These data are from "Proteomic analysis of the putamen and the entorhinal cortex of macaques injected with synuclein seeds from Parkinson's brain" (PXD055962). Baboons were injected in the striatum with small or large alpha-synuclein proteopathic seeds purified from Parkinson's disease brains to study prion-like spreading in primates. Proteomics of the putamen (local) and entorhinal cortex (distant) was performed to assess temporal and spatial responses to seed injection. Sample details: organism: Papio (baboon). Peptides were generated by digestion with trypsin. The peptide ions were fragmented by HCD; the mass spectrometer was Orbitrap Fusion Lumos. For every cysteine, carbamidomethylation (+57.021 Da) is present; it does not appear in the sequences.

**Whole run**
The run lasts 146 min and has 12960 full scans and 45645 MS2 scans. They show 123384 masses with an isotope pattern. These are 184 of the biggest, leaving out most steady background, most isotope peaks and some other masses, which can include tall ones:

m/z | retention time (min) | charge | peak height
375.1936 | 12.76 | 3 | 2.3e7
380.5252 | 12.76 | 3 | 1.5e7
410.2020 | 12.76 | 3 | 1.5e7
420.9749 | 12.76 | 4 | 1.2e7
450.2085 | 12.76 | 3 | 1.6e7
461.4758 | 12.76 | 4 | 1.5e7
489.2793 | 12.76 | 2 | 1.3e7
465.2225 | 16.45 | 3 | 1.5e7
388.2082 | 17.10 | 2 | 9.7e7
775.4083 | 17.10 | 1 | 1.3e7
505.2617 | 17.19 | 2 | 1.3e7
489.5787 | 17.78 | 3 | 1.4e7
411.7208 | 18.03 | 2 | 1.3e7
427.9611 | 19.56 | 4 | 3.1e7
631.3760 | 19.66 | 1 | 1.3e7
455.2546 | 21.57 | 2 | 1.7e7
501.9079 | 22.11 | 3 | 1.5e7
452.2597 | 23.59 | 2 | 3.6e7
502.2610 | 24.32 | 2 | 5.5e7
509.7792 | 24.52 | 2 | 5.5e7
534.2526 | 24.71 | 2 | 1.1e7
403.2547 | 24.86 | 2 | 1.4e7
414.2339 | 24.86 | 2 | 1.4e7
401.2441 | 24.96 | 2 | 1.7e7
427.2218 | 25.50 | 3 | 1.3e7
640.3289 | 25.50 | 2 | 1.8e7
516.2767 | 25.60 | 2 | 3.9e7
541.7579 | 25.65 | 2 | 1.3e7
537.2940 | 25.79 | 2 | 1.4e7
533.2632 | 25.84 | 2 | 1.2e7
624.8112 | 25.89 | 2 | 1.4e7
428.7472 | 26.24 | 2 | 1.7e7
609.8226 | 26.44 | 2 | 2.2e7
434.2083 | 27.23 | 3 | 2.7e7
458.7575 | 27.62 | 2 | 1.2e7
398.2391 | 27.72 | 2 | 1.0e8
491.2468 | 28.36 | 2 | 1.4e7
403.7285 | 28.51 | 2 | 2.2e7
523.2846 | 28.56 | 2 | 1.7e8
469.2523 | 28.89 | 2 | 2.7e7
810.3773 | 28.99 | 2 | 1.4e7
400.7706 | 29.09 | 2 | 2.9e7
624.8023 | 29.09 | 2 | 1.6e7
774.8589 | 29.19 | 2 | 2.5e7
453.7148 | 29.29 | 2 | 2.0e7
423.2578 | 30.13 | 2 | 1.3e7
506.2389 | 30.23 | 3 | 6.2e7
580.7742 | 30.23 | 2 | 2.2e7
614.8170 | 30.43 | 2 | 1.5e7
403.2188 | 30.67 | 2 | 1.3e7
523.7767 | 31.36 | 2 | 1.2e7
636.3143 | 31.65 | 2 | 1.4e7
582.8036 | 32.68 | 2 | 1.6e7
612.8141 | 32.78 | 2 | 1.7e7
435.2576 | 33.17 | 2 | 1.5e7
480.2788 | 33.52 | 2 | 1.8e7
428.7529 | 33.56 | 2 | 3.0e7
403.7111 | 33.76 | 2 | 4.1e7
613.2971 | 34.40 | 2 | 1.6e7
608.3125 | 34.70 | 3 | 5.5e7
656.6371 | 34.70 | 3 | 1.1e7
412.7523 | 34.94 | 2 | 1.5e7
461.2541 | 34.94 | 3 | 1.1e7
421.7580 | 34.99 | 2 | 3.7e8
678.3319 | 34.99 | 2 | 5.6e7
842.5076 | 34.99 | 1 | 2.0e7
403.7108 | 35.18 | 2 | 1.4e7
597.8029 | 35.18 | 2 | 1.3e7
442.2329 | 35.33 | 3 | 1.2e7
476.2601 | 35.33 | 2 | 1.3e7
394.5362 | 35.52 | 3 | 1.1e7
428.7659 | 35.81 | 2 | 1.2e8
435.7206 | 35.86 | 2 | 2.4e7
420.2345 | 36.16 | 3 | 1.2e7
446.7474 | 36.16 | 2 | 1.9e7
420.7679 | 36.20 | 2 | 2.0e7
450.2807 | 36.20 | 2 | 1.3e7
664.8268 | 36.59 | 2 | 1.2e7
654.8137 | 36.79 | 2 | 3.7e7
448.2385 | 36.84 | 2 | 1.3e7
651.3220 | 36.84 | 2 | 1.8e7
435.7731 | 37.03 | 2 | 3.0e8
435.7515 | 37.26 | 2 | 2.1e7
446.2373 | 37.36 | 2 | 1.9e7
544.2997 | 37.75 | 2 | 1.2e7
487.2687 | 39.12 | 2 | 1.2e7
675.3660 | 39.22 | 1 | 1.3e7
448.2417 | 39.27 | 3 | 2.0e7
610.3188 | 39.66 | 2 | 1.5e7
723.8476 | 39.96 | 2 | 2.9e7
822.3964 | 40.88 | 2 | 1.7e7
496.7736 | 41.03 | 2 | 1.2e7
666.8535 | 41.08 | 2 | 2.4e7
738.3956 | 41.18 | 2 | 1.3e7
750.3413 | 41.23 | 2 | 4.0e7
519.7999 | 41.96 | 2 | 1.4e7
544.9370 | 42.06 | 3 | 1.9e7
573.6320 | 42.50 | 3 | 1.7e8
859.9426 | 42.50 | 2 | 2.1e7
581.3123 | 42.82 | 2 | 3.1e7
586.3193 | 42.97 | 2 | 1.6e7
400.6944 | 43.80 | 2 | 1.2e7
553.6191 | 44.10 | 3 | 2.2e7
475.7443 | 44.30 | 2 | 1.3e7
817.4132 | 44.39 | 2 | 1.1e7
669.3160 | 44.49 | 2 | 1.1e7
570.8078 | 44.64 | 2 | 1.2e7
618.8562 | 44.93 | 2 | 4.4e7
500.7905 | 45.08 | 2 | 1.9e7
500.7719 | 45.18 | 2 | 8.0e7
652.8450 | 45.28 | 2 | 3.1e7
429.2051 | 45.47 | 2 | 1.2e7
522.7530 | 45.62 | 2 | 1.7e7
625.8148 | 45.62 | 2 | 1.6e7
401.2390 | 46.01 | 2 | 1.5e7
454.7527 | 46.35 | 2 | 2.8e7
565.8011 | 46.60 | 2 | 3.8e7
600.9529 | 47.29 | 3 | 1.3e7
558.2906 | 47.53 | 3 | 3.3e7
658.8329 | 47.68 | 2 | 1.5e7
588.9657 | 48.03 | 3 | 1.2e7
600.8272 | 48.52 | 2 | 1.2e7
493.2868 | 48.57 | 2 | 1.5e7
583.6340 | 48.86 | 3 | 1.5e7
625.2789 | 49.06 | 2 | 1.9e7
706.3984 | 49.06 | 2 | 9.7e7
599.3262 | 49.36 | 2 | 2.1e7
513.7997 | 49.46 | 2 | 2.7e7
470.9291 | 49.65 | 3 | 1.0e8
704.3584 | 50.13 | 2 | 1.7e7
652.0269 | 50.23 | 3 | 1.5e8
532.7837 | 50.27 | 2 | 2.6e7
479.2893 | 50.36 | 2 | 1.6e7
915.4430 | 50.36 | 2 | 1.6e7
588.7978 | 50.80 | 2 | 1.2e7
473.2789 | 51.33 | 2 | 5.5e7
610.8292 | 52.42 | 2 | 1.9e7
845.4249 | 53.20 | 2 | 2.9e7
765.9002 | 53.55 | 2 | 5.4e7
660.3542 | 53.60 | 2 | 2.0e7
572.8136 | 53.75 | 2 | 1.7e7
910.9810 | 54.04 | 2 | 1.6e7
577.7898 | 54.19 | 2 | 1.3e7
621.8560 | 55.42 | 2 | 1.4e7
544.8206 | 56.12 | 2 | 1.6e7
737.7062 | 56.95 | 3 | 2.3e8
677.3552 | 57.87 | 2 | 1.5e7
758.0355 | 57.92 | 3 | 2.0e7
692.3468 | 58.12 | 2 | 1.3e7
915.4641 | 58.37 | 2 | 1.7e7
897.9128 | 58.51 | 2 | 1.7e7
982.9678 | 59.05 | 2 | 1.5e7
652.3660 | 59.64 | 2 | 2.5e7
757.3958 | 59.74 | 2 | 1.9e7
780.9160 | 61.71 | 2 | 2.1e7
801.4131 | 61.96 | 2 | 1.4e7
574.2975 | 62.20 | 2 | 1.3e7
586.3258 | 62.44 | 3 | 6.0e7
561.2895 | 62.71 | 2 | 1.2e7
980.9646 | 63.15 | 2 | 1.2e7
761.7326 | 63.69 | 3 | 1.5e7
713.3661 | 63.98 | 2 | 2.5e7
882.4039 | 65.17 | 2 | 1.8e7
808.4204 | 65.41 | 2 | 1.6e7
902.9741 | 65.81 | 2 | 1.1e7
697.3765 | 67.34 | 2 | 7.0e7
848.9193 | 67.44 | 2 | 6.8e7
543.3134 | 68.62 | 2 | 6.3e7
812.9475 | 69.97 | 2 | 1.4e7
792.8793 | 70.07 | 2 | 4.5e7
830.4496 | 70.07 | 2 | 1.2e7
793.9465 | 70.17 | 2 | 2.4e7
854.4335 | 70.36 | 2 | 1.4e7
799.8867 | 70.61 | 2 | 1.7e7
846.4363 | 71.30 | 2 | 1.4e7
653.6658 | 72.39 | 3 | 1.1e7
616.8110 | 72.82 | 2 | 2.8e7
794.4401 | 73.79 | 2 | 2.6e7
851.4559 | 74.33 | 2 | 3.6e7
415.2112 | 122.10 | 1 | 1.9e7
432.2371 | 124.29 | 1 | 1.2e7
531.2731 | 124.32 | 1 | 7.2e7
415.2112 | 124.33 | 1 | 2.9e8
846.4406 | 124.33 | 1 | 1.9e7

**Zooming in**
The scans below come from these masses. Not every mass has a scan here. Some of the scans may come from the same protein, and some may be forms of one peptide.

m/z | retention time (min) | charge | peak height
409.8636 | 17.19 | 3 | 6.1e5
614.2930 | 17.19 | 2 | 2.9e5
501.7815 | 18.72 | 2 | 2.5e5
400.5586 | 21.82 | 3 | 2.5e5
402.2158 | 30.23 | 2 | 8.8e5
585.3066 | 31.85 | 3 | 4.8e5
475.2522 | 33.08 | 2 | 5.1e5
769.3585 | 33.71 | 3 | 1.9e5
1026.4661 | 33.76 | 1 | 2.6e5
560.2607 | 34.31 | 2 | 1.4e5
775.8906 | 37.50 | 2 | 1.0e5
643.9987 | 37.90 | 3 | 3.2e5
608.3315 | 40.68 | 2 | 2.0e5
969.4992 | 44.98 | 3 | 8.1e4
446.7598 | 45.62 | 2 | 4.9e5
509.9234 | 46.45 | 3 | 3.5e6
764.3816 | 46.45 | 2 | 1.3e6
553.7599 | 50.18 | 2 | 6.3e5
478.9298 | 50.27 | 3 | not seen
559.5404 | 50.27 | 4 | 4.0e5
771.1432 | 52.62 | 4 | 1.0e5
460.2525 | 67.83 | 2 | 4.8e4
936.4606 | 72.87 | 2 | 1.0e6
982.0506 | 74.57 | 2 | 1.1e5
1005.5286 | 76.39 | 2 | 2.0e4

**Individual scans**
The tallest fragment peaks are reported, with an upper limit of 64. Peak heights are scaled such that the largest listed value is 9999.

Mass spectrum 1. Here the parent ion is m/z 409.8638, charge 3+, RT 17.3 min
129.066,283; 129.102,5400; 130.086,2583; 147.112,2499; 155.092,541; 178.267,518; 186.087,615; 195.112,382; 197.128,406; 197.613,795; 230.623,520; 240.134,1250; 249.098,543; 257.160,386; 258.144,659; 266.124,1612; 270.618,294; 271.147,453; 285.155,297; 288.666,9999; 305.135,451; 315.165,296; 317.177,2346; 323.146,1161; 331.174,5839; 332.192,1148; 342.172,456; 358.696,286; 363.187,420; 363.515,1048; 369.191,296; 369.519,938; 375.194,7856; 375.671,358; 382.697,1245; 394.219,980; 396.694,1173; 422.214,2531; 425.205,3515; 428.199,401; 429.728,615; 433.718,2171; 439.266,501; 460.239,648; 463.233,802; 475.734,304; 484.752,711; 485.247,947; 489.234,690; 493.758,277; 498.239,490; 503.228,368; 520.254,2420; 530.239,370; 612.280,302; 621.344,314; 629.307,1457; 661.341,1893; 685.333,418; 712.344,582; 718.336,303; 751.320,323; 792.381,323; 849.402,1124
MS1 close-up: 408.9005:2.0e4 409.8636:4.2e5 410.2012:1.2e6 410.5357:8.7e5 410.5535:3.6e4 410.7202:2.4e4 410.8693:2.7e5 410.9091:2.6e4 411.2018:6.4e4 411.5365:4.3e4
Hits:
1) QLMHSGNPSEK, probability 90%
Ion assignments: 129.102 [y(1)-H2O]; 130.086 [y(1)-NH3]; 147.112 [y(1)]; 230.623 [y(4)^2]; 258.144 [y(2)-H2O]; 363.187 [y(3)]; 375.671 [b(7)-H2O^2]; 428.199 [y(8)^2]; 460.239 [y(4)]; 718.336 [y(7)]; 751.320 [b(7)-NH3]

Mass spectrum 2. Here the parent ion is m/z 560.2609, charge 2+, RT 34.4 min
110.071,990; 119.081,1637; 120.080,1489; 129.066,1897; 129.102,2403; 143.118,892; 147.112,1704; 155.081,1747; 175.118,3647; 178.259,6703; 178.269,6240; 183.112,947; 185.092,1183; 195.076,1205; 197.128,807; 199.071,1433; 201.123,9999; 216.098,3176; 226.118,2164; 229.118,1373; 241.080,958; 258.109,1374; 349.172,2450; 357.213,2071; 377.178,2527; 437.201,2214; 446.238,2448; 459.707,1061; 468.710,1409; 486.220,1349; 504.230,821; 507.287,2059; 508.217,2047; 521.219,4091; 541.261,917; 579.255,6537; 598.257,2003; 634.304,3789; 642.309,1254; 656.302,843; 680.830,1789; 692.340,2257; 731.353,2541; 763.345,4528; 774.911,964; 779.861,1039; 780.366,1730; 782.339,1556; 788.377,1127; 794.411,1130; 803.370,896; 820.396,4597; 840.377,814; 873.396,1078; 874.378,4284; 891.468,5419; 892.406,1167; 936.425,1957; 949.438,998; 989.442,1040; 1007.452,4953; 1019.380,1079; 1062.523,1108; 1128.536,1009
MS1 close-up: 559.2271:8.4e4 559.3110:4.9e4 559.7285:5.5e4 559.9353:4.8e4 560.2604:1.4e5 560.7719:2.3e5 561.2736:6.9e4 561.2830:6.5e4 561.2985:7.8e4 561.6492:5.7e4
Hits:
1) DLQELGDSDK, probability 99%
Ion assignments: 129.102 [y(1)-H2O]; 147.112 [y(1)]; 201.123 [a(2)]; 229.118 [b(2)]; 349.172 [y(3)]; 437.201 [y(8)-H2O^2]; 486.220 [b(4)]; 521.219 [y(5)]; 634.304 [y(6)]; 763.345 [y(7)]; 840.377 [b(8)-H2O]; 873.396 [y(8)-H2O]; 874.378 [y(8)-NH3]

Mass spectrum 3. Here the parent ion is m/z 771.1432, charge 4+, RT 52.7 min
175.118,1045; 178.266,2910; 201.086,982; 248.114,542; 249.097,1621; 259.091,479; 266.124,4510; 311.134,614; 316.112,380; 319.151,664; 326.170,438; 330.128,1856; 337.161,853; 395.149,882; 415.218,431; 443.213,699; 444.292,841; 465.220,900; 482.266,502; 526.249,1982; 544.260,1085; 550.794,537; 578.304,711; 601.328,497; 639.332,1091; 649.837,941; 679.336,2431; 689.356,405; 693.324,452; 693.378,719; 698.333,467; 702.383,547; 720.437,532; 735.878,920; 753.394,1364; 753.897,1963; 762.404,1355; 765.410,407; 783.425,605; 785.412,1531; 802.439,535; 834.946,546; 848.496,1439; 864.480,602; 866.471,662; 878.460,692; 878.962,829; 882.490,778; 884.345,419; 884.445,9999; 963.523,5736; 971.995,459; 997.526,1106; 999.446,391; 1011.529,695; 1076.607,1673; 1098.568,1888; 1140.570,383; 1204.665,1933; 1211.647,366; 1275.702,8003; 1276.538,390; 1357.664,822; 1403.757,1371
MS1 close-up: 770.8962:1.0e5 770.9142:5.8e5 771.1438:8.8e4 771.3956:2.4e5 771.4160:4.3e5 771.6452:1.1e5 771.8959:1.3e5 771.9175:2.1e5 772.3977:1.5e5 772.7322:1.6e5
Hits:
1) ETVKPVEVEEGESVVLPCHPPPSAEPLR, probability 90%
Ion assignments: 175.118 [y(1)]; 316.112 [EEG internal]; 326.170 [PVE internal]; 395.149 [PCH internal]; 415.218 [ESVV internal]; 482.266 [y(9)^2]; 550.794 [y(10)^2]; 679.336 [y(12)^2]; 698.333 [b(13)-H2O^2]; 735.878 [y(13)^2]; 765.410 [b(7)-H2O]; 783.425 [b(7)]; 785.412 [y(14)^2]; 834.946 [y(15)^2]; 864.480 [b(8)-H2O]; 866.471 [y(8)]; 878.460 [y(16)^2]; 878.962 [y(16)^2 13C]; 882.490 [b(8)]; 963.523 [y(9)]; 1011.529 [b(9)]; 1140.570 [b(10)]; 1357.664 [y(12)]

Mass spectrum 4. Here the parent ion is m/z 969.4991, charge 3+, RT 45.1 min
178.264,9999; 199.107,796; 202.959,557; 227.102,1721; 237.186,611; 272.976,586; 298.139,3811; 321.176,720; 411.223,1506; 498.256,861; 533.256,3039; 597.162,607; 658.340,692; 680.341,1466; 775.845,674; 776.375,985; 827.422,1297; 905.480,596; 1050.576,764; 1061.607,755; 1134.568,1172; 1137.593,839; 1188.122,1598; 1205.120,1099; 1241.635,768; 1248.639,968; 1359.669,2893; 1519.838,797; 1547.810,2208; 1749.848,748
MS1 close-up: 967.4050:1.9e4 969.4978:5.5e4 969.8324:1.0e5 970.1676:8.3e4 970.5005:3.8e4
Hits:
1) (fo)-TPALSPQRPLTTQQPQSGTLKDPDSSK, probability 40%
2) something else, probability 60%
Ion assignments: 199.107 [a(2)]; 227.102 [b(2)]; 298.139 [b(3)]; 321.176 [y(3)]; 411.223 [b(4)]; 498.256 [b(5)]; 533.256 [y(5)]; 680.341 [y(13)^2]; 776.375 [y(7)]; 1134.568 [y(11)]; 1205.120 [y(22)^2]; 1248.639 [y(23)^2]; 1359.669 [y(13)]; 1547.810 [b(14)]

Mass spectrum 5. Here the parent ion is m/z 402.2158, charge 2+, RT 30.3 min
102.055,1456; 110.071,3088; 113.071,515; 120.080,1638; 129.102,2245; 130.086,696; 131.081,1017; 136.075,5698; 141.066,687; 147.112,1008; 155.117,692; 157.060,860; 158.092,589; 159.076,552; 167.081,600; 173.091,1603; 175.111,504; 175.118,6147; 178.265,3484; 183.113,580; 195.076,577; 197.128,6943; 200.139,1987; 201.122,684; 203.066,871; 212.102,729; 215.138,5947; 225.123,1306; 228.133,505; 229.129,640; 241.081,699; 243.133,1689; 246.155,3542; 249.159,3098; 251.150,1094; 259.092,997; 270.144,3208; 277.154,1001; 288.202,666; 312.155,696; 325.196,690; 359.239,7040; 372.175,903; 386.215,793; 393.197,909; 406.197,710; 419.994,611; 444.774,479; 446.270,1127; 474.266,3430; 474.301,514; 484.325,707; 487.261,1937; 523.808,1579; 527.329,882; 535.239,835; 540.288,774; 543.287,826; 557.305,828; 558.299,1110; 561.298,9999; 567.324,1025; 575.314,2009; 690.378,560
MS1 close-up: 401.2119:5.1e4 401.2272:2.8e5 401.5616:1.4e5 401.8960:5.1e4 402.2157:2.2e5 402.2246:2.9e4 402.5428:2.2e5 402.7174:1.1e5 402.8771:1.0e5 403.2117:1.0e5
Hits:
1) ELSDLAR, probability 85%
2) EISDIAR, probability 10%
Leucine and isoleucine cannot be told apart here.
Ion assignments (first sequence): 102.055 [a(1)]; 158.092 [y(1)-NH3]; 175.118 [y(1)]; 215.138 [a(2)]; 225.123 [b(2)-H2O]; 229.129 [y(2)-NH3]; 243.133 [b(2)]; 246.155 [y(2)]; 312.155 [b(3)-H2O]; 359.239 [y(3)]; 474.266 [y(4)]; 543.287 [y(5)-H2O]; 561.298 [y(5)]

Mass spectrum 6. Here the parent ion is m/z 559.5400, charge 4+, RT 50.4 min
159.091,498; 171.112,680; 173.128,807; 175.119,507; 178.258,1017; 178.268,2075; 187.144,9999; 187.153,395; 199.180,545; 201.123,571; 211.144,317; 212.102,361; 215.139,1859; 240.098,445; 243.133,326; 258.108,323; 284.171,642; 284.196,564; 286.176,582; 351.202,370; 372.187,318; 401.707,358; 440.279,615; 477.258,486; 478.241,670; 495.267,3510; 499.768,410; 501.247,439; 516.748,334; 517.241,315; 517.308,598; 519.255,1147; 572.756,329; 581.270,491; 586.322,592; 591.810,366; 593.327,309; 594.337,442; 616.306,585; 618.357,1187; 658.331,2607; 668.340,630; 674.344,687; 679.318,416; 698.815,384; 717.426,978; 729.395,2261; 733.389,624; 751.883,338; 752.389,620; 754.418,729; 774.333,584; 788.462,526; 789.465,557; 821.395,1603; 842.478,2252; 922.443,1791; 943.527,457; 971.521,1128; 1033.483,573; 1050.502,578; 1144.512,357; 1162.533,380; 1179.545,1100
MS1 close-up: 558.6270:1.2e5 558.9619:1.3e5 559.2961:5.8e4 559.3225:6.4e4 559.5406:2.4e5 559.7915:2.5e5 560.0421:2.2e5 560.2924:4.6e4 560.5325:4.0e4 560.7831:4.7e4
Hits:
1) TLGGEKFPLIEQTYYPNHK, probability 99%
Ion assignments: 171.112 [LG internal]; 187.144 [a(2)]; 211.144 [PL internal]; 212.102 [PN internal]; 215.139 [b(2)]; 240.098 [EQ-H2O internal]; 243.133 [IE internal]; 258.108 [EQ internal]; 284.171 [y(2)]; 372.187 [GGEK internal]; 477.258 [y(4)-H2O]; 478.241 [y(4)-NH3]; 495.267 [y(4)]; 516.748 [y(8)-H2O^2]; 517.241 [y(8)-NH3^2]; 581.270 [y(9)-H2O^2]; 586.322 [b(6)]; 593.327 [b(11)^2]; 658.331 [y(5)]; 674.344 [y(17)^3]; 733.389 [b(7)]; 751.883 [y(12)^2]; 821.395 [y(6)]; 922.443 [y(7)]; 943.527 [b(9)]; 1033.483 [y(8)-NH3]; 1050.502 [y(8)]; 1179.545 [y(9)]
Probably co-isolated: TVEEAENIAVTSGVVR (3+), giving 175.119 [y(1)]; 201.123 [b(2)]; 517.308 [y(5)]; 618.357 [y(6)]; 717.426 [y(7)]; 788.462 [y(8)]

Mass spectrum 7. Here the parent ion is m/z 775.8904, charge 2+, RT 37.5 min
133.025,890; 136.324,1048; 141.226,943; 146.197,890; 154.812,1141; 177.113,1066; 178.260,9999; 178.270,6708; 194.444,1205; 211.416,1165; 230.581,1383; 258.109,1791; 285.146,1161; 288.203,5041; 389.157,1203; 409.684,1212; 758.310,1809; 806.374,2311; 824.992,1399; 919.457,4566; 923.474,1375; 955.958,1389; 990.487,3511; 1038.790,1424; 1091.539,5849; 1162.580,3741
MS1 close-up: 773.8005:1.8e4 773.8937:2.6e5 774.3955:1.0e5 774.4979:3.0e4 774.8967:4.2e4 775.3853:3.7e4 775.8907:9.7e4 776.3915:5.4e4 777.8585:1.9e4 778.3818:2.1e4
Hits: none found

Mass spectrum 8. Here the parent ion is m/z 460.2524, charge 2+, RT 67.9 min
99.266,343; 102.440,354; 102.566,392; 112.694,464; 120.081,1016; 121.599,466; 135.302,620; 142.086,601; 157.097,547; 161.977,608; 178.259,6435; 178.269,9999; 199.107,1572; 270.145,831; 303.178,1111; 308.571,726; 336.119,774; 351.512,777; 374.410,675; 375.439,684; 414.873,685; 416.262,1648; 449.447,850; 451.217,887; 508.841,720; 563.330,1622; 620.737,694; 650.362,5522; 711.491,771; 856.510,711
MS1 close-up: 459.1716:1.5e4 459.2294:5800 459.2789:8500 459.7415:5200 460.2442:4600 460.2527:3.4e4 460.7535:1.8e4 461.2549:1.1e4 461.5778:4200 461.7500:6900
Hits:
1) (ac)-LGGAYLAGR, probability 90%
Ion assignments: 270.145 [b(3)]; 303.178 [y(3)]; 416.262 [y(4)]; 650.362 [y(6)]

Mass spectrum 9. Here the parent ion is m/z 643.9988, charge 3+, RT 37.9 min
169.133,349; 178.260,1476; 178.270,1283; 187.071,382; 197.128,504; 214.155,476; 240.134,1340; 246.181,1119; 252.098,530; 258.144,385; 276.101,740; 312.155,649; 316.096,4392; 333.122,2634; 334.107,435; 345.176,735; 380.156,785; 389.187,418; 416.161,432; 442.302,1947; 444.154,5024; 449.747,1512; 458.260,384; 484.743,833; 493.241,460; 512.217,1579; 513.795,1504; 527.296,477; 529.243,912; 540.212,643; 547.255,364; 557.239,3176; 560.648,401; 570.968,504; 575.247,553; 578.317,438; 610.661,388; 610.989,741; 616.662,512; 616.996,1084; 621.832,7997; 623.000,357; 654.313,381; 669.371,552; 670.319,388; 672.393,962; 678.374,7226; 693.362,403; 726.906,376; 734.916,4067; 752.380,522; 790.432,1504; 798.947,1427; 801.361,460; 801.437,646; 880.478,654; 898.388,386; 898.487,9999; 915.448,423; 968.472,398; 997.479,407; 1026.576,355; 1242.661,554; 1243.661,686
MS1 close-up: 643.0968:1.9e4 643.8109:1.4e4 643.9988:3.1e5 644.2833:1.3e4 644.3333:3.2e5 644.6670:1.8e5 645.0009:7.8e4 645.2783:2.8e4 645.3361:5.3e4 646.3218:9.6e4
Hits:
1) EGM(ox)QLISEKPETEPVVK, probability 99%
Ion assignments: 169.133 [PV-CO internal]; 187.071 [b(2)]; 197.128 [PV internal]; 240.134 [EK-H2O internal]; 246.181 [y(2)]; 258.144 [EK internal]; 276.101 [M(ox)Q internal]; 316.096 [b(3)-H2O]; 333.122 [GM(ox)Q internal]; 334.107 [b(3)]; 345.176 [SEK internal]; 389.187 [M(ox)QL internal]; 442.302 [y(4)]; 444.154 [b(4)-H2O]; 449.747 [y(8)^2]; 458.260 [ISEK internal]; 513.795 [y(9)^2]; 547.255 [a(5)]; 557.239 [b(5)-H2O]; 575.247 [b(5)]; 578.317 [y(10)^2]; 621.832 [y(11)^2]; 669.371 [y(12)-H2O^2]; 670.319 [b(6)-H2O]; 672.393 [y(6)]; 678.374 [y(12)^2]; 734.916 [y(13)^2]; 790.432 [y(14)-NH3^2]; 798.947 [y(14)^2]; 801.437 [y(7)]; 880.478 [y(8)-H2O]; 898.487 [y(8)]; 1026.576 [y(9)]; 1242.661 [y(11)]; 1243.661 [y(11) 13C]

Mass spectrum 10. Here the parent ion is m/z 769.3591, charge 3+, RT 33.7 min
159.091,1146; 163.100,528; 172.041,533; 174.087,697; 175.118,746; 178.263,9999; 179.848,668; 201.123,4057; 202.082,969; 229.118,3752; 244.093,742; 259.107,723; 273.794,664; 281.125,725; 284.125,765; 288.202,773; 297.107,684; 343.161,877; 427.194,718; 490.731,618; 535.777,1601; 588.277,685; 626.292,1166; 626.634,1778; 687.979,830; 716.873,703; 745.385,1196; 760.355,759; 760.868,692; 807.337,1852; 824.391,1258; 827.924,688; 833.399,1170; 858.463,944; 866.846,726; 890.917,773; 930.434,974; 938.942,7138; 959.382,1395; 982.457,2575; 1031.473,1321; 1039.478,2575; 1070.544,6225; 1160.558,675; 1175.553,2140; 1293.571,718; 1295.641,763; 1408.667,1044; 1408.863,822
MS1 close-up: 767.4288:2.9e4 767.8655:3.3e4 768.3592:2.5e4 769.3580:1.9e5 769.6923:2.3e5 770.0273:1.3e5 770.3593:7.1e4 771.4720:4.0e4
Hits:
1) VENSPDQQNSHPDLAQEEIR, probability 90%
Ion assignments: 174.087 [NS-CO internal]; 175.118 [y(1)]; 201.123 [a(2)]; 202.082 [NS internal]; 229.118 [b(2)]; 244.093 [EN internal]; 288.202 [y(2)]; 343.161 [b(3)]; 535.777 [y(9)^2]; 745.385 [y(6)]; 760.355 [y(13)-NH3^2]; 824.391 [y(14)-NH3^2]; 858.463 [y(7)]; 930.434 [y(16)-NH3^2]; 938.942 [y(16)^2]; 982.457 [y(17)^2]; 1039.478 [y(18)^2]; 1070.544 [y(9)]; 1408.667 [y(12)]

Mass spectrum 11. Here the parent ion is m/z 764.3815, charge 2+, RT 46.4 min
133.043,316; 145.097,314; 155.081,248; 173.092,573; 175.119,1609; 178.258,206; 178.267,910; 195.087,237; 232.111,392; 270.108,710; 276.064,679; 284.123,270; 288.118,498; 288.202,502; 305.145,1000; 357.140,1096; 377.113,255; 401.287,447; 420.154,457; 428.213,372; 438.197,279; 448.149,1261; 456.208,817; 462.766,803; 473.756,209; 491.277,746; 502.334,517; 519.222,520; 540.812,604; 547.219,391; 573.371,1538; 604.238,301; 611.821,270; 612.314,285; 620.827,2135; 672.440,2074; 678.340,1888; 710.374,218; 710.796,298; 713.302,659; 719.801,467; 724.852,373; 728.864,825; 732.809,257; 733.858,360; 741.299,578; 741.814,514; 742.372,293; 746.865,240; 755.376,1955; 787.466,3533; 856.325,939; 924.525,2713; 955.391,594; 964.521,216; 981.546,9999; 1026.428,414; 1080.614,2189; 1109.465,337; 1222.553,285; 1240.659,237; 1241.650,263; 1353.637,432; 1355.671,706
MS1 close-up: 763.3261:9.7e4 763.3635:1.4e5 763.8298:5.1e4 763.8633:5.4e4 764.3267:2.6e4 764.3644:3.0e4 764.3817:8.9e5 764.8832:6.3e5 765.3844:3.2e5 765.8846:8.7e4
Hits:
1) ATDCVGHDVATLLR, probability 99%
Ion assignments: 133.043 [imm C(cam)]; 145.097 [a(2)]; 155.081 [b(2)-H2O]; 173.092 [b(2)]; 175.119 [y(1)]; 195.087 [GH internal]; 270.108 [b(3)-H2O]; 276.064 [DC internal]; 288.118 [b(3)]; 288.202 [y(2)]; 377.113 [TDC internal]; 401.287 [y(3)]; 420.154 [a(4)]; 448.149 [b(4)]; 462.766 [y(8)^2]; 491.277 [y(9)^2]; 502.334 [y(4)]; 519.222 [a(5)]; 540.812 [y(10)^2]; 547.219 [b(5)]; 573.371 [y(5)]; 604.238 [b(6)]; 611.821 [y(11)-H2O^2]; 612.314 [y(11)-NH3^2]; 620.827 [y(11)^2]; 672.440 [y(6)]; 678.340 [y(12)^2]; 713.302 [a(7)]; 728.864 [y(13)^2]; 741.299 [b(7)]; 755.376 [p-H2O^2]; 787.466 [y(7)]; 856.325 [b(8)]; 924.525 [y(8)]; 955.391 [b(9)]; 964.521 [y(9)-NH3]; 981.546 [y(9)]; 1026.428 [b(10)]; 1080.614 [y(10)]; 1109.465 [b(11)-H2O]; 1222.553 [b(12)-H2O]; 1353.637 [b(13)]; 1355.671 [y(12)]

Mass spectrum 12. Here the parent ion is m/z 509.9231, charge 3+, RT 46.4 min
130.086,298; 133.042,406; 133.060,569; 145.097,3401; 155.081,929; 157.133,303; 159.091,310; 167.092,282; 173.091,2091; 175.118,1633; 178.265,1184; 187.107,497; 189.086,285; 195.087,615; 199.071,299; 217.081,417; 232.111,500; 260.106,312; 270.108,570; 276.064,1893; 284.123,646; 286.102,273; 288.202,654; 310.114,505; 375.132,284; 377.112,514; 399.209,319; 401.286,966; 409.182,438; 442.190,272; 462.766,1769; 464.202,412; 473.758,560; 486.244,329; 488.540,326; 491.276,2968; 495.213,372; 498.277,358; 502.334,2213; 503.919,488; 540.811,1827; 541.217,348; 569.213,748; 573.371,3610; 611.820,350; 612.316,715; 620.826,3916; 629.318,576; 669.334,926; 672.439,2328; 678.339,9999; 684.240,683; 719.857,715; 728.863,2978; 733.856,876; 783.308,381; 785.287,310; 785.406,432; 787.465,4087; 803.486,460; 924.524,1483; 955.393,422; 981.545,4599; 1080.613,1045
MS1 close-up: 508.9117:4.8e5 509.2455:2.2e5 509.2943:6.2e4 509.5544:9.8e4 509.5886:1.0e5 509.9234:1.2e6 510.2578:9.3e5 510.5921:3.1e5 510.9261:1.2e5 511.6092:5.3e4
Same neutral mass as scan 11, at another charge and at about the same time. Shared peaks include scan 11's y(8)^2, y(9), y(9)^2, y(10), y(10)^2, y(11)^2, y(12)^2 and y(13)^2.
Hits:
1) ATDCVGHDVATLLR, probability 99%
Ion assignments: 133.042 [imm C(cam)]; 145.097 [a(2)]; 155.081 [b(2)-H2O]; 167.092 [GH-CO internal]; 173.091 [b(2)]; 175.118 [y(1)]; 189.086 [TD-CO internal]; 195.087 [GH internal]; 199.071 [TD-H2O internal]; 217.081 [TD internal]; 232.111 [CV-CO internal]; 260.106 [CV internal]; 270.108 [b(3)-H2O]; 276.064 [DC internal]; 288.202 [y(2)]; 310.114 [GHD internal]; 375.132 [DCV internal]; 377.112 [TDC internal]; 401.286 [y(3)]; 409.182 [VGHD internal]; 462.766 [y(8)^2]; 486.244 [y(13)^3]; 491.276 [y(9)^2]; 502.334 [y(4)]; 503.919 [p-H2O^3]; 540.811 [y(10)^2]; 573.371 [y(5)]; 611.820 [y(11)-H2O^2]; 612.316 [y(11)-NH3^2]; 620.826 [y(11)^2]; 669.334 [y(12)-H2O^2]; 672.439 [y(6)]; 678.339 [y(12)^2]; 719.857 [y(13)-H2O^2]; 728.863 [y(13)^2]; 787.465 [y(7)]; 924.524 [y(8)]; 955.393 [b(9)]; 981.545 [y(9)]; 1080.613 [y(10)]

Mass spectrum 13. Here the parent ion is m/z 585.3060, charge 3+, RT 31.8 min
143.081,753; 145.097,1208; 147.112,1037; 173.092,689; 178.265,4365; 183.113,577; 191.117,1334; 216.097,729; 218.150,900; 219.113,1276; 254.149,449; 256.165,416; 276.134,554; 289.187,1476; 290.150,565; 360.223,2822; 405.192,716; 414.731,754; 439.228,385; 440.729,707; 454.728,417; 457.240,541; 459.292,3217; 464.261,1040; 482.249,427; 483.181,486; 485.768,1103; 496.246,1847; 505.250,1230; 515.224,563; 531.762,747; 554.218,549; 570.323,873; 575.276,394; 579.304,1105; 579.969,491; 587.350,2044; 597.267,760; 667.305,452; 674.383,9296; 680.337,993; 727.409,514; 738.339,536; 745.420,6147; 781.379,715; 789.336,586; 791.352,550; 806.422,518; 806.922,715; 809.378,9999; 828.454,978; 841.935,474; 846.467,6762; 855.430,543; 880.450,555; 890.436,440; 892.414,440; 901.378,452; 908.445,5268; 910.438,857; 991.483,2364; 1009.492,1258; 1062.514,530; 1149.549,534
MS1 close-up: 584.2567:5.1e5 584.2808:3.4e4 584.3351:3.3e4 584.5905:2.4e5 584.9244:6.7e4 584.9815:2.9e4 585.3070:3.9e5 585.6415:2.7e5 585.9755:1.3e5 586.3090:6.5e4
Hits:
1) AALAHSEEVTASQVAAAK, probability 99%
Ion assignments: 143.081 [b(2)]; 145.097 [y(3)^2]; 147.112 [y(1)]; 173.092 [TA internal]; 216.097 [SQ internal]; 218.150 [y(2)]; 256.165 [b(3)]; 289.187 [y(3)]; 360.223 [y(4)]; 405.192 [b(8)^2]; 414.731 [y(9)-H2O^2]; 454.728 [b(9)^2]; 459.292 [y(5)]; 464.261 [b(5)]; 483.181 [HSEE internal]; 496.246 [b(10)-H2O^2]; 505.250 [b(10)^2]; 531.762 [b(11)-H2O^2]; 570.323 [y(6)-NH3]; 575.276 [b(12)-H2O^2]; 579.304 [p-H2O^3]; 587.350 [y(6)]; 674.383 [y(7)]; 680.337 [b(7)]; 727.409 [y(8)-H2O]; 745.420 [y(8)]; 781.379 [a(8)]; 806.422 [y(16)^2]; 806.922 [y(16)^2 13C]; 809.378 [b(8)]; 828.454 [y(9)-H2O]; 841.935 [y(17)^2]; 846.467 [y(9)]; 880.450 [a(9)]; 890.436 [b(9)-H2O]; 908.445 [b(9)]; 991.483 [b(10)-H2O]; 1009.492 [b(10)]; 1062.514 [b(11)-H2O]; 1149.549 [b(12)-H2O]

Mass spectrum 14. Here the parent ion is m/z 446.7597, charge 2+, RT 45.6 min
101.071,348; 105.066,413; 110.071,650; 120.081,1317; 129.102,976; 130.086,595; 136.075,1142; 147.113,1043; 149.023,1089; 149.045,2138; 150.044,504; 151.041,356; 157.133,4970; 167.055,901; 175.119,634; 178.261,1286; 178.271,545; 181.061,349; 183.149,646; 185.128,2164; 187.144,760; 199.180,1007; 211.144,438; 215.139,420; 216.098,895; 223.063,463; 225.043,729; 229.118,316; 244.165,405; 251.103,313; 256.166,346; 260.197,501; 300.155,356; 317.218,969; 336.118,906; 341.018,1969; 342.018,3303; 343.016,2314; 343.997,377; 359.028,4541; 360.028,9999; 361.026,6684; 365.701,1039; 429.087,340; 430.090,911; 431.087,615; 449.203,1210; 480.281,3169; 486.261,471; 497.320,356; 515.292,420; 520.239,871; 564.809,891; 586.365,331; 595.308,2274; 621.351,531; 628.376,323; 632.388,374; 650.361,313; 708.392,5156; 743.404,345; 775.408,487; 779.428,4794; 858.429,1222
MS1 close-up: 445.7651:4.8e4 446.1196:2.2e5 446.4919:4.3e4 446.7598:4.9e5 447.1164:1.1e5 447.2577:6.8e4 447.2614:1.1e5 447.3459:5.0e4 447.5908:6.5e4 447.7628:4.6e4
Hits:
1) LAIDYGIK, probability 65%
2) LALDYGIK, probability 30%
Leucine and isoleucine cannot be told apart here.
Ion assignments (first sequence): 129.102 [y(1)-H2O]; 130.086 [y(1)-NH3]; 136.075 [imm Y]; 147.113 [y(1)]; 157.133 [a(2)]; 185.128 [b(2)]; 260.197 [y(2)]; 300.155 [AID internal]; 317.218 [y(3)]; 336.118 [DYG internal]; 449.203 [IDYG internal]; 480.281 [y(4)]; 595.308 [y(5)]; 708.392 [y(6)]; 779.428 [y(7)]

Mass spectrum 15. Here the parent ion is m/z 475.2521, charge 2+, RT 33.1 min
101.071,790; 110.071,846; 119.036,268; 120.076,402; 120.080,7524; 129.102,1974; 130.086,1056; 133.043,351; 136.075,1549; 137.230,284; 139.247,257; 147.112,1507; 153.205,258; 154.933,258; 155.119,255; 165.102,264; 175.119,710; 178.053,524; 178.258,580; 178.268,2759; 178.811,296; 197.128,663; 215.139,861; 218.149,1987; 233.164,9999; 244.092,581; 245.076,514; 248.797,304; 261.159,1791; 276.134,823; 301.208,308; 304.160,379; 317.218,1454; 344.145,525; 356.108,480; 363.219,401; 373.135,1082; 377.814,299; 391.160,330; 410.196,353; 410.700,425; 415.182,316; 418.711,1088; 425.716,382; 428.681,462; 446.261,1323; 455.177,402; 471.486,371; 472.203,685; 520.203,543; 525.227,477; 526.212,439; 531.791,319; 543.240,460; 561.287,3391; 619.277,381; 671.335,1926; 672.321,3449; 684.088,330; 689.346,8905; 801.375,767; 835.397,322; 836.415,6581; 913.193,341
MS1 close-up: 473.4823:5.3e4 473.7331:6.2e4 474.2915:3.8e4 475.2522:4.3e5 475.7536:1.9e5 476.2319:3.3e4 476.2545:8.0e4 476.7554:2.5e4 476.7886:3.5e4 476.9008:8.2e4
Hits:
1) LFQDEVAK, probability 99%
Ion assignments: 101.071 [imm Q]; 120.080 [imm F]; 129.102 [y(1)-H2O]; 130.086 [y(1)-NH3]; 147.112 [y(1)]; 218.149 [y(2)]; 233.164 [a(2)]; 244.092 [QD internal]; 245.076 [DE internal]; 261.159 [b(2)]; 276.134 [FQ internal]; 317.218 [y(3)]; 344.145 [DEV internal]; 373.135 [QDE internal]; 391.160 [FQD internal]; 410.196 [y(7)-NH3^2]; 415.182 [DEVA internal]; 418.711 [y(7)^2]; 446.261 [y(4)]; 472.203 [QDEV internal]; 520.203 [FQDE internal]; 561.287 [y(5)]; 671.335 [y(6)-H2O]; 672.321 [y(6)-NH3]; 689.346 [y(6)]; 836.415 [y(7)]

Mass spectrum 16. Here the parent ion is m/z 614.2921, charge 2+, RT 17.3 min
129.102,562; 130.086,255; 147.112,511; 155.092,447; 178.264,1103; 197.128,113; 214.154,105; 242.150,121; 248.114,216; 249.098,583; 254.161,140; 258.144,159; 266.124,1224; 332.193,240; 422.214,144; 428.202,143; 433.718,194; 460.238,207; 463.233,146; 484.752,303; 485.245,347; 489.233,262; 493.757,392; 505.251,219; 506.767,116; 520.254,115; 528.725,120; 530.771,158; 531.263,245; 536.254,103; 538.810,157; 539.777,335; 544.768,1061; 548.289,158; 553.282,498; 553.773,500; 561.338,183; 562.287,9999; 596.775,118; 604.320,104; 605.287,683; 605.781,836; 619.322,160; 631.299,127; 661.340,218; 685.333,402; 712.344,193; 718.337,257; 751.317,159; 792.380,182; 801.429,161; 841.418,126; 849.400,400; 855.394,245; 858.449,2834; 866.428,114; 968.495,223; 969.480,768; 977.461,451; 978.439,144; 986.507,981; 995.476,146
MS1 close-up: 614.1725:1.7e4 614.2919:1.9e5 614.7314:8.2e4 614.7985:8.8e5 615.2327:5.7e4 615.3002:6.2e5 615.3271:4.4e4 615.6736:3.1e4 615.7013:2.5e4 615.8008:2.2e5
The same neutral mass as scan 1, at another charge and at about the same time. The peaks in common include scan 1's y(1), y(4), y(7) and y(8)^2.
Hits:
1) QLMHSGNPSEK, probability 90%
Ion assignments: 129.102 [y(1)-H2O]; 130.086 [y(1)-NH3]; 147.112 [y(1)]; 214.154 [a(2)]; 242.150 [b(2)]; 258.144 [y(2)-H2O]; 428.202 [y(8)^2]; 460.238 [y(4)]; 605.287 [p-H2O^2]; 605.781 [p-NH3^2]; 631.299 [y(6)]; 718.337 [y(7)]; 751.317 [b(7)-NH3]; 855.394 [y(8)]

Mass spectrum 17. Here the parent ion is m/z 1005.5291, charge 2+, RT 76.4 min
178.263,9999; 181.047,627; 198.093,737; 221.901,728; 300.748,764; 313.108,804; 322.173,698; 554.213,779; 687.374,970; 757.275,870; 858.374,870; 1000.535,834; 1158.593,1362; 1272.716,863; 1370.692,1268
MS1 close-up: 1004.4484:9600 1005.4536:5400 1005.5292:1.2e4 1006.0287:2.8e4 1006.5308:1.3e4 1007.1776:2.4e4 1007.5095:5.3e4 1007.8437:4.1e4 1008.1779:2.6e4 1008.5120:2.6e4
Hits:
1) FLEFTTLSAAELPASSAVR, probability 60%
2) something else, probability 40%
Ion assignments: 687.374 [y(7)]; 1000.535 [y(10)]; 1158.593 [y(12)]

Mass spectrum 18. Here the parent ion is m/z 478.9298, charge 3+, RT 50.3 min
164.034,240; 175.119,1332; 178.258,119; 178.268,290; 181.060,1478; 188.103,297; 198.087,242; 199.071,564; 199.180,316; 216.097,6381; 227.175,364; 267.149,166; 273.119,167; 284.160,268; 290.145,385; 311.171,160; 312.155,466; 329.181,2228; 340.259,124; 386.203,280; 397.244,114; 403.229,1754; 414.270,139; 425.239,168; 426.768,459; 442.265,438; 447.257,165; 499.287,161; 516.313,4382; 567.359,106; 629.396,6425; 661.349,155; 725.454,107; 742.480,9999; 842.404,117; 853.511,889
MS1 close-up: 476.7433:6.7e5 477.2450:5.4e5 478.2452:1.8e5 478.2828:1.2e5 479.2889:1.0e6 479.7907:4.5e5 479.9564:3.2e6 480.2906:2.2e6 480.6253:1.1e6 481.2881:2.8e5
Hits:
1) SRLPLLAVCDYK, probability 60%
2) something else, probability 40%
Ion assignments: 567.359 [b(5)]
Probably co-isolated: SQLLILDR (2+), giving 175.119 [y(1)]; 216.097 [b(2)]; 290.145 [y(2)]; 329.181 [b(3)]; 403.229 [y(3)]; 442.265 [b(4)]; 516.313 [y(4)]; 629.396 [y(5)]; 742.480 [y(6)]

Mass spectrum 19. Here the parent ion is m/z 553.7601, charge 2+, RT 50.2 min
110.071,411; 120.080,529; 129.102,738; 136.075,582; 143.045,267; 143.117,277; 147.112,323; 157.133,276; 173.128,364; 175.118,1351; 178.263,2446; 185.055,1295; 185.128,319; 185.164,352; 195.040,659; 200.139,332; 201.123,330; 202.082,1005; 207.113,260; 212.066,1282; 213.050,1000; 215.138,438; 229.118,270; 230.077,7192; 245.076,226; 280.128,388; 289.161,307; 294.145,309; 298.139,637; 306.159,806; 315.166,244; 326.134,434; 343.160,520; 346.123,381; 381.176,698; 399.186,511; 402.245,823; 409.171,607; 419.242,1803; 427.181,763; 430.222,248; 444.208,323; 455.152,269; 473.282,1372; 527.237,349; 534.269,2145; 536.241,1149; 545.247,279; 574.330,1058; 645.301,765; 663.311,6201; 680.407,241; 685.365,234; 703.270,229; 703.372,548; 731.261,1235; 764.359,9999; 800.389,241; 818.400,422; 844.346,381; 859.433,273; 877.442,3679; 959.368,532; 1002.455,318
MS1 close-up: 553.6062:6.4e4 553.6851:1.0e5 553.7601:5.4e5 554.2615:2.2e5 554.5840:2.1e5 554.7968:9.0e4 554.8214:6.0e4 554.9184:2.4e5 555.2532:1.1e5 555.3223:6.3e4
Hits:
1) DNLTEDIMR, probability 99%
Ion assignments: 175.118 [y(1)]; 201.123 [DI-CO internal]; 202.082 [a(2)]; 212.066 [b(2)-H2O]; 213.050 [b(2)-NH3]; 215.138 [LT internal]; 229.118 [DI internal]; 230.077 [b(2)]; 245.076 [ED internal]; 306.159 [y(2)]; 315.166 [a(3)]; 326.134 [b(3)-NH3]; 343.160 [b(3)]; 346.123 [TED internal]; 419.242 [y(3)]; 427.181 [b(4)-NH3]; 430.222 [y(7)-H2O^2]; 444.208 [b(4)]; 534.269 [y(4)]; 545.247 [p-NH3^2]; 645.301 [y(5)-H2O]; 663.311 [y(5)]; 764.359 [y(6)]; 859.433 [y(7)-H2O]; 877.442 [y(7)]
Probably co-isolated: DDHSFELDETALNR (3+), giving 289.161 [y(2)]; 402.245 [y(3)]; 455.152 [b(4)]; 473.282 [y(4)]; 574.330 [y(5)]; 703.372 [y(6)]; 731.261 [b(6)]; 818.400 [y(7)]; 844.346 [b(7)]; 959.368 [b(8)]

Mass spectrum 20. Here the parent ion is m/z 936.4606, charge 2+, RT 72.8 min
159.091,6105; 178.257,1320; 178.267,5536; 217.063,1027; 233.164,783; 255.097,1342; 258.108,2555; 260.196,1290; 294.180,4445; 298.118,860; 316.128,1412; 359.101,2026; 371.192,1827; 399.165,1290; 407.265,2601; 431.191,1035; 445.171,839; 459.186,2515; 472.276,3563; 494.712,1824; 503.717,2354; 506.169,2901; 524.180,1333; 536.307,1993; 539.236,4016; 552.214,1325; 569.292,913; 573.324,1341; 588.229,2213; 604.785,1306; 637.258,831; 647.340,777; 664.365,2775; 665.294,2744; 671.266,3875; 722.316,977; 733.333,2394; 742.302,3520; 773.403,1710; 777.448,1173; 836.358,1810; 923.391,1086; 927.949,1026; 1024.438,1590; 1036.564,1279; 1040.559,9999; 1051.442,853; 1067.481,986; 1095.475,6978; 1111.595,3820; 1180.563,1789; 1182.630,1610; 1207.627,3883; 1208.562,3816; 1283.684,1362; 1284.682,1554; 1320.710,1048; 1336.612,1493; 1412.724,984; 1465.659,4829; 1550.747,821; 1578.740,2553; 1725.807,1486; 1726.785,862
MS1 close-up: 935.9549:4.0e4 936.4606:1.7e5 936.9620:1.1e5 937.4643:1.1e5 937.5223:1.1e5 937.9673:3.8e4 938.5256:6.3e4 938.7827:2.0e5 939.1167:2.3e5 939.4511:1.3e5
Hits:
1) AESM(ox)FTNAVQILEQFK, probability 40%
2) something else, probability 60%
Ion assignments: 294.180 [y(2)]; 647.340 [y(5)-NH3]; 664.365 [y(5)]; 777.448 [y(6)]; 927.949 [p-NH3^2]; 1067.481 [a(10)]; 1095.475 [b(10)]; 1180.563 [a(11)]; 1208.562 [b(11)]; 1550.747 [a(14)]; 1578.740 [b(14)]; 1725.807 [b(15)]

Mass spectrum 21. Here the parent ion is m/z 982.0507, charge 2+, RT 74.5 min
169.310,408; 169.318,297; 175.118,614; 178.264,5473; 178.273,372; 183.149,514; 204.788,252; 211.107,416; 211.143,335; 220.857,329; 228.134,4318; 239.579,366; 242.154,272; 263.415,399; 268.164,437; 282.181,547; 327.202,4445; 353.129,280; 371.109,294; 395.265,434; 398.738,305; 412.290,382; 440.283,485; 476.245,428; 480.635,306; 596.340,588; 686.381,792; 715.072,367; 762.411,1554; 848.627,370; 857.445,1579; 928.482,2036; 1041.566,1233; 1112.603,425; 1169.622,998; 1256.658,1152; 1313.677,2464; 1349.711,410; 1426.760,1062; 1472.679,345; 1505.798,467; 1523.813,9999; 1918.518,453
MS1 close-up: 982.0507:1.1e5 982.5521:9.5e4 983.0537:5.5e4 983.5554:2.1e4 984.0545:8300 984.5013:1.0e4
Hits:
1) INVLPLGSGAIAGNPLSVDR, probability 99%
Ion assignments: 175.118 [y(1)]; 183.149 [LP-CO internal]; 211.107 [b(2)-NH3]; 211.143 [LP internal]; 228.134 [b(2)]; 268.164 [PLG internal]; 327.202 [b(3)]; 412.290 [a(4)]; 440.283 [b(4)]; 476.245 [y(4)]; 686.381 [y(6)]; 762.411 [y(16)^2]; 857.445 [y(8)]; 928.482 [y(9)]; 1041.566 [y(10)]; 1112.603 [y(11)]; 1169.622 [y(12)]; 1256.658 [y(13)]; 1313.677 [y(14)]; 1426.760 [y(15)]; 1505.798 [y(16)-H2O]; 1523.813 [y(16)]

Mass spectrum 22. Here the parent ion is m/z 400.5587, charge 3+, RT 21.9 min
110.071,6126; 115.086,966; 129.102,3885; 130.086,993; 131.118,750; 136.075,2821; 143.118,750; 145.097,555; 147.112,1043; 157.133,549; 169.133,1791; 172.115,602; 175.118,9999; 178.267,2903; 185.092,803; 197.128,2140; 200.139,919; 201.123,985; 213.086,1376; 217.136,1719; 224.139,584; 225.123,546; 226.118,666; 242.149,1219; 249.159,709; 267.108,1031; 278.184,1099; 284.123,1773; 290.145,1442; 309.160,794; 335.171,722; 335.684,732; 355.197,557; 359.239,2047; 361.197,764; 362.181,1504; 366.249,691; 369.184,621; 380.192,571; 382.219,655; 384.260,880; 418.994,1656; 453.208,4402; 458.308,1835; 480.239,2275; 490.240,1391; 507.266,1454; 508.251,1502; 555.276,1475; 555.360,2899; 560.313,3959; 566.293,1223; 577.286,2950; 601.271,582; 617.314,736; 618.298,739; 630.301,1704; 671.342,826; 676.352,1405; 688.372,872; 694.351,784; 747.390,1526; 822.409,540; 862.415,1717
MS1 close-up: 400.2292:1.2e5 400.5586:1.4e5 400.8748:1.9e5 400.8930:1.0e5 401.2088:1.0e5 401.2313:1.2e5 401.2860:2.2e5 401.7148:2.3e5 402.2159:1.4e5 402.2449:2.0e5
Hits:
1) HELQHPVIAR, probability 99%
Ion assignments: 110.071 [imm H]; 175.118 [y(1)]; 267.108 [b(2)]; 278.184 [y(5)^2]; 359.239 [y(3)]; 362.181 [b(3)-H2O]; 380.192 [b(3)]; 458.308 [y(4)]; 490.240 [b(4)-H2O]; 508.251 [b(4)]; 555.360 [y(5)]
Probably co-isolated: QIHQQLYDR (3+), giving 242.149 [b(2)]; 290.145 [y(2)]; 453.208 [y(3)]; 507.266 [b(4)]; 566.293 [y(4)]; 694.351 [y(5)]; 822.409 [y(6)]

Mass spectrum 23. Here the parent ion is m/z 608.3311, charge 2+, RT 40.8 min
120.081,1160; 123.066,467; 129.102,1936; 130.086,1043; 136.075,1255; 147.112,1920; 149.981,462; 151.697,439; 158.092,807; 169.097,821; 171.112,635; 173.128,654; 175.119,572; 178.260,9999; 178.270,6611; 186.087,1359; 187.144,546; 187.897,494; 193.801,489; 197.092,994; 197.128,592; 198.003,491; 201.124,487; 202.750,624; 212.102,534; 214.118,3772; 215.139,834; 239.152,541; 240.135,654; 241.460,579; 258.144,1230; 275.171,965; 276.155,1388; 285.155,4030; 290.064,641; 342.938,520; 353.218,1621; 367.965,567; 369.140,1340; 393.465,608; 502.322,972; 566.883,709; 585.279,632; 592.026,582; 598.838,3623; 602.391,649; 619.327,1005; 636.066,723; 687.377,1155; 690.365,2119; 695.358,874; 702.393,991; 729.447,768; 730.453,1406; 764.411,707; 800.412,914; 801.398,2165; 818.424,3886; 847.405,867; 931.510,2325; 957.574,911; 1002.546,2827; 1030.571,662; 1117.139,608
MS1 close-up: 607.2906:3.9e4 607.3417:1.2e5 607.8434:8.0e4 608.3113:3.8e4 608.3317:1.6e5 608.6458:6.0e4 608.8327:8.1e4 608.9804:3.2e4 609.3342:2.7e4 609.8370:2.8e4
Hits:
1) VNALQAELTEK, probability 99%
Ion assignments: 129.102 [y(1)-H2O]; 130.086 [y(1)-NH3]; 147.112 [y(1)]; 197.092 [b(2)-NH3]; 214.118 [b(2)]; 258.144 [y(2)-H2O]; 276.155 [y(2)]; 285.155 [b(3)]; 619.327 [y(5)]; 690.365 [y(6)]; 800.412 [y(7)-H2O]; 801.398 [y(7)-NH3]; 818.424 [y(7)]; 931.510 [y(8)]; 1002.546 [y(9)]

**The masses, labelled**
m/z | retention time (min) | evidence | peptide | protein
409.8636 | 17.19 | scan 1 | QLMHSGNPSEK | SPTBN1
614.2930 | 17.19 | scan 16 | QLMHSGNPSEK | SPTBN1
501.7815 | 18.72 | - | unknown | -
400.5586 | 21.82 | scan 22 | HELQHPVIAR | CNTNAP2
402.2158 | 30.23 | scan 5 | ELSDLAR | CEP290
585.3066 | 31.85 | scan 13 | AALAHSEEVTASQVAAAK | PLEC
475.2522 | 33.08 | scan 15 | LFQDEVAK | PLEC
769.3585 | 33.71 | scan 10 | VENSPDQQNSHPDLAQEEIR | CNTNAP2
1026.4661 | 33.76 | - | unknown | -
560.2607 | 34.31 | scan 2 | DLQELGDSDK | L1CAM
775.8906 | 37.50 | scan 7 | unknown | -
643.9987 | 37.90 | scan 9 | EGM(ox)QLISEKPETEPVVK | SPTBN1
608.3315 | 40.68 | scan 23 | VNALQAELTEK | ERC2
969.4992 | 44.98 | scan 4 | (fo)-TPALSPQRPLTTQQPQSGTLKDPDSSK (only a guess) | SYN2, if the peptide is right
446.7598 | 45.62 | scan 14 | LAIDYGIK (I or L uncertain) | RAB8B
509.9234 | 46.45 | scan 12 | ATDCVGHDVATLLR | HK1
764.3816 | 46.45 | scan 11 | ATDCVGHDVATLLR | HK1
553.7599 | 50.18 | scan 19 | DNLTEDIMR | VIM
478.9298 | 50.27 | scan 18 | SRLPLLAVCDYK (uncertain) | PLEC, if the peptide is right
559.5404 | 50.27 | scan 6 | TLGGEKFPLIEQTYYPNHK | SYN2
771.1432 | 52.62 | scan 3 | ETVKPVEVEEGESVVLPCHPPPSAEPLR | L1CAM
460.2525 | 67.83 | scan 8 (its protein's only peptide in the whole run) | (ac)-LGGAYLAGR | CAV3 (rests on one peptide)
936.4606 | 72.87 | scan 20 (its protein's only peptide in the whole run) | AESM(ox)FTNAVQILEQFK (only a guess) | PIGN, if the peptide is right (rests on one peptide)
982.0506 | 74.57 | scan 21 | INVLPLGSGAIAGNPLSVDR | ASL
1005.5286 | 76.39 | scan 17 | FLEFTTLSAAELPASSAVR (uncertain) | RFTN1, if the peptide is right

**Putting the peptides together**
- Scans 1, 9 and 16: 2 peptides of Spectrin beta chain (SPTBN1, A0A096NAR9, Papio anubis). These scans cover residues 914-924 and 1336-1352 of its 2364 residues.
- Scans 2 and 3: 2 peptides of Neural cell adhesion molecule L1 (L1CAM, A9CB47, Papio anubis). These scans cover residues 208-235 and 626-635 of its 1324 residues.
- Scans 10 and 22: 2 peptides of Contactin associated protein 2 (CNTNAP2, A0A096MZP6, Papio anubis). These scans cover residues 148-157 and 992-1011 of its 1290 residues.
- Scans 13 and 15: 2 peptides of Plectin (PLEC, A0A8I5N612, Papio anubis). These scans cover residues 2638-2645 and 2726-2743 of its 4666 residues. Scan 18 may belong here too.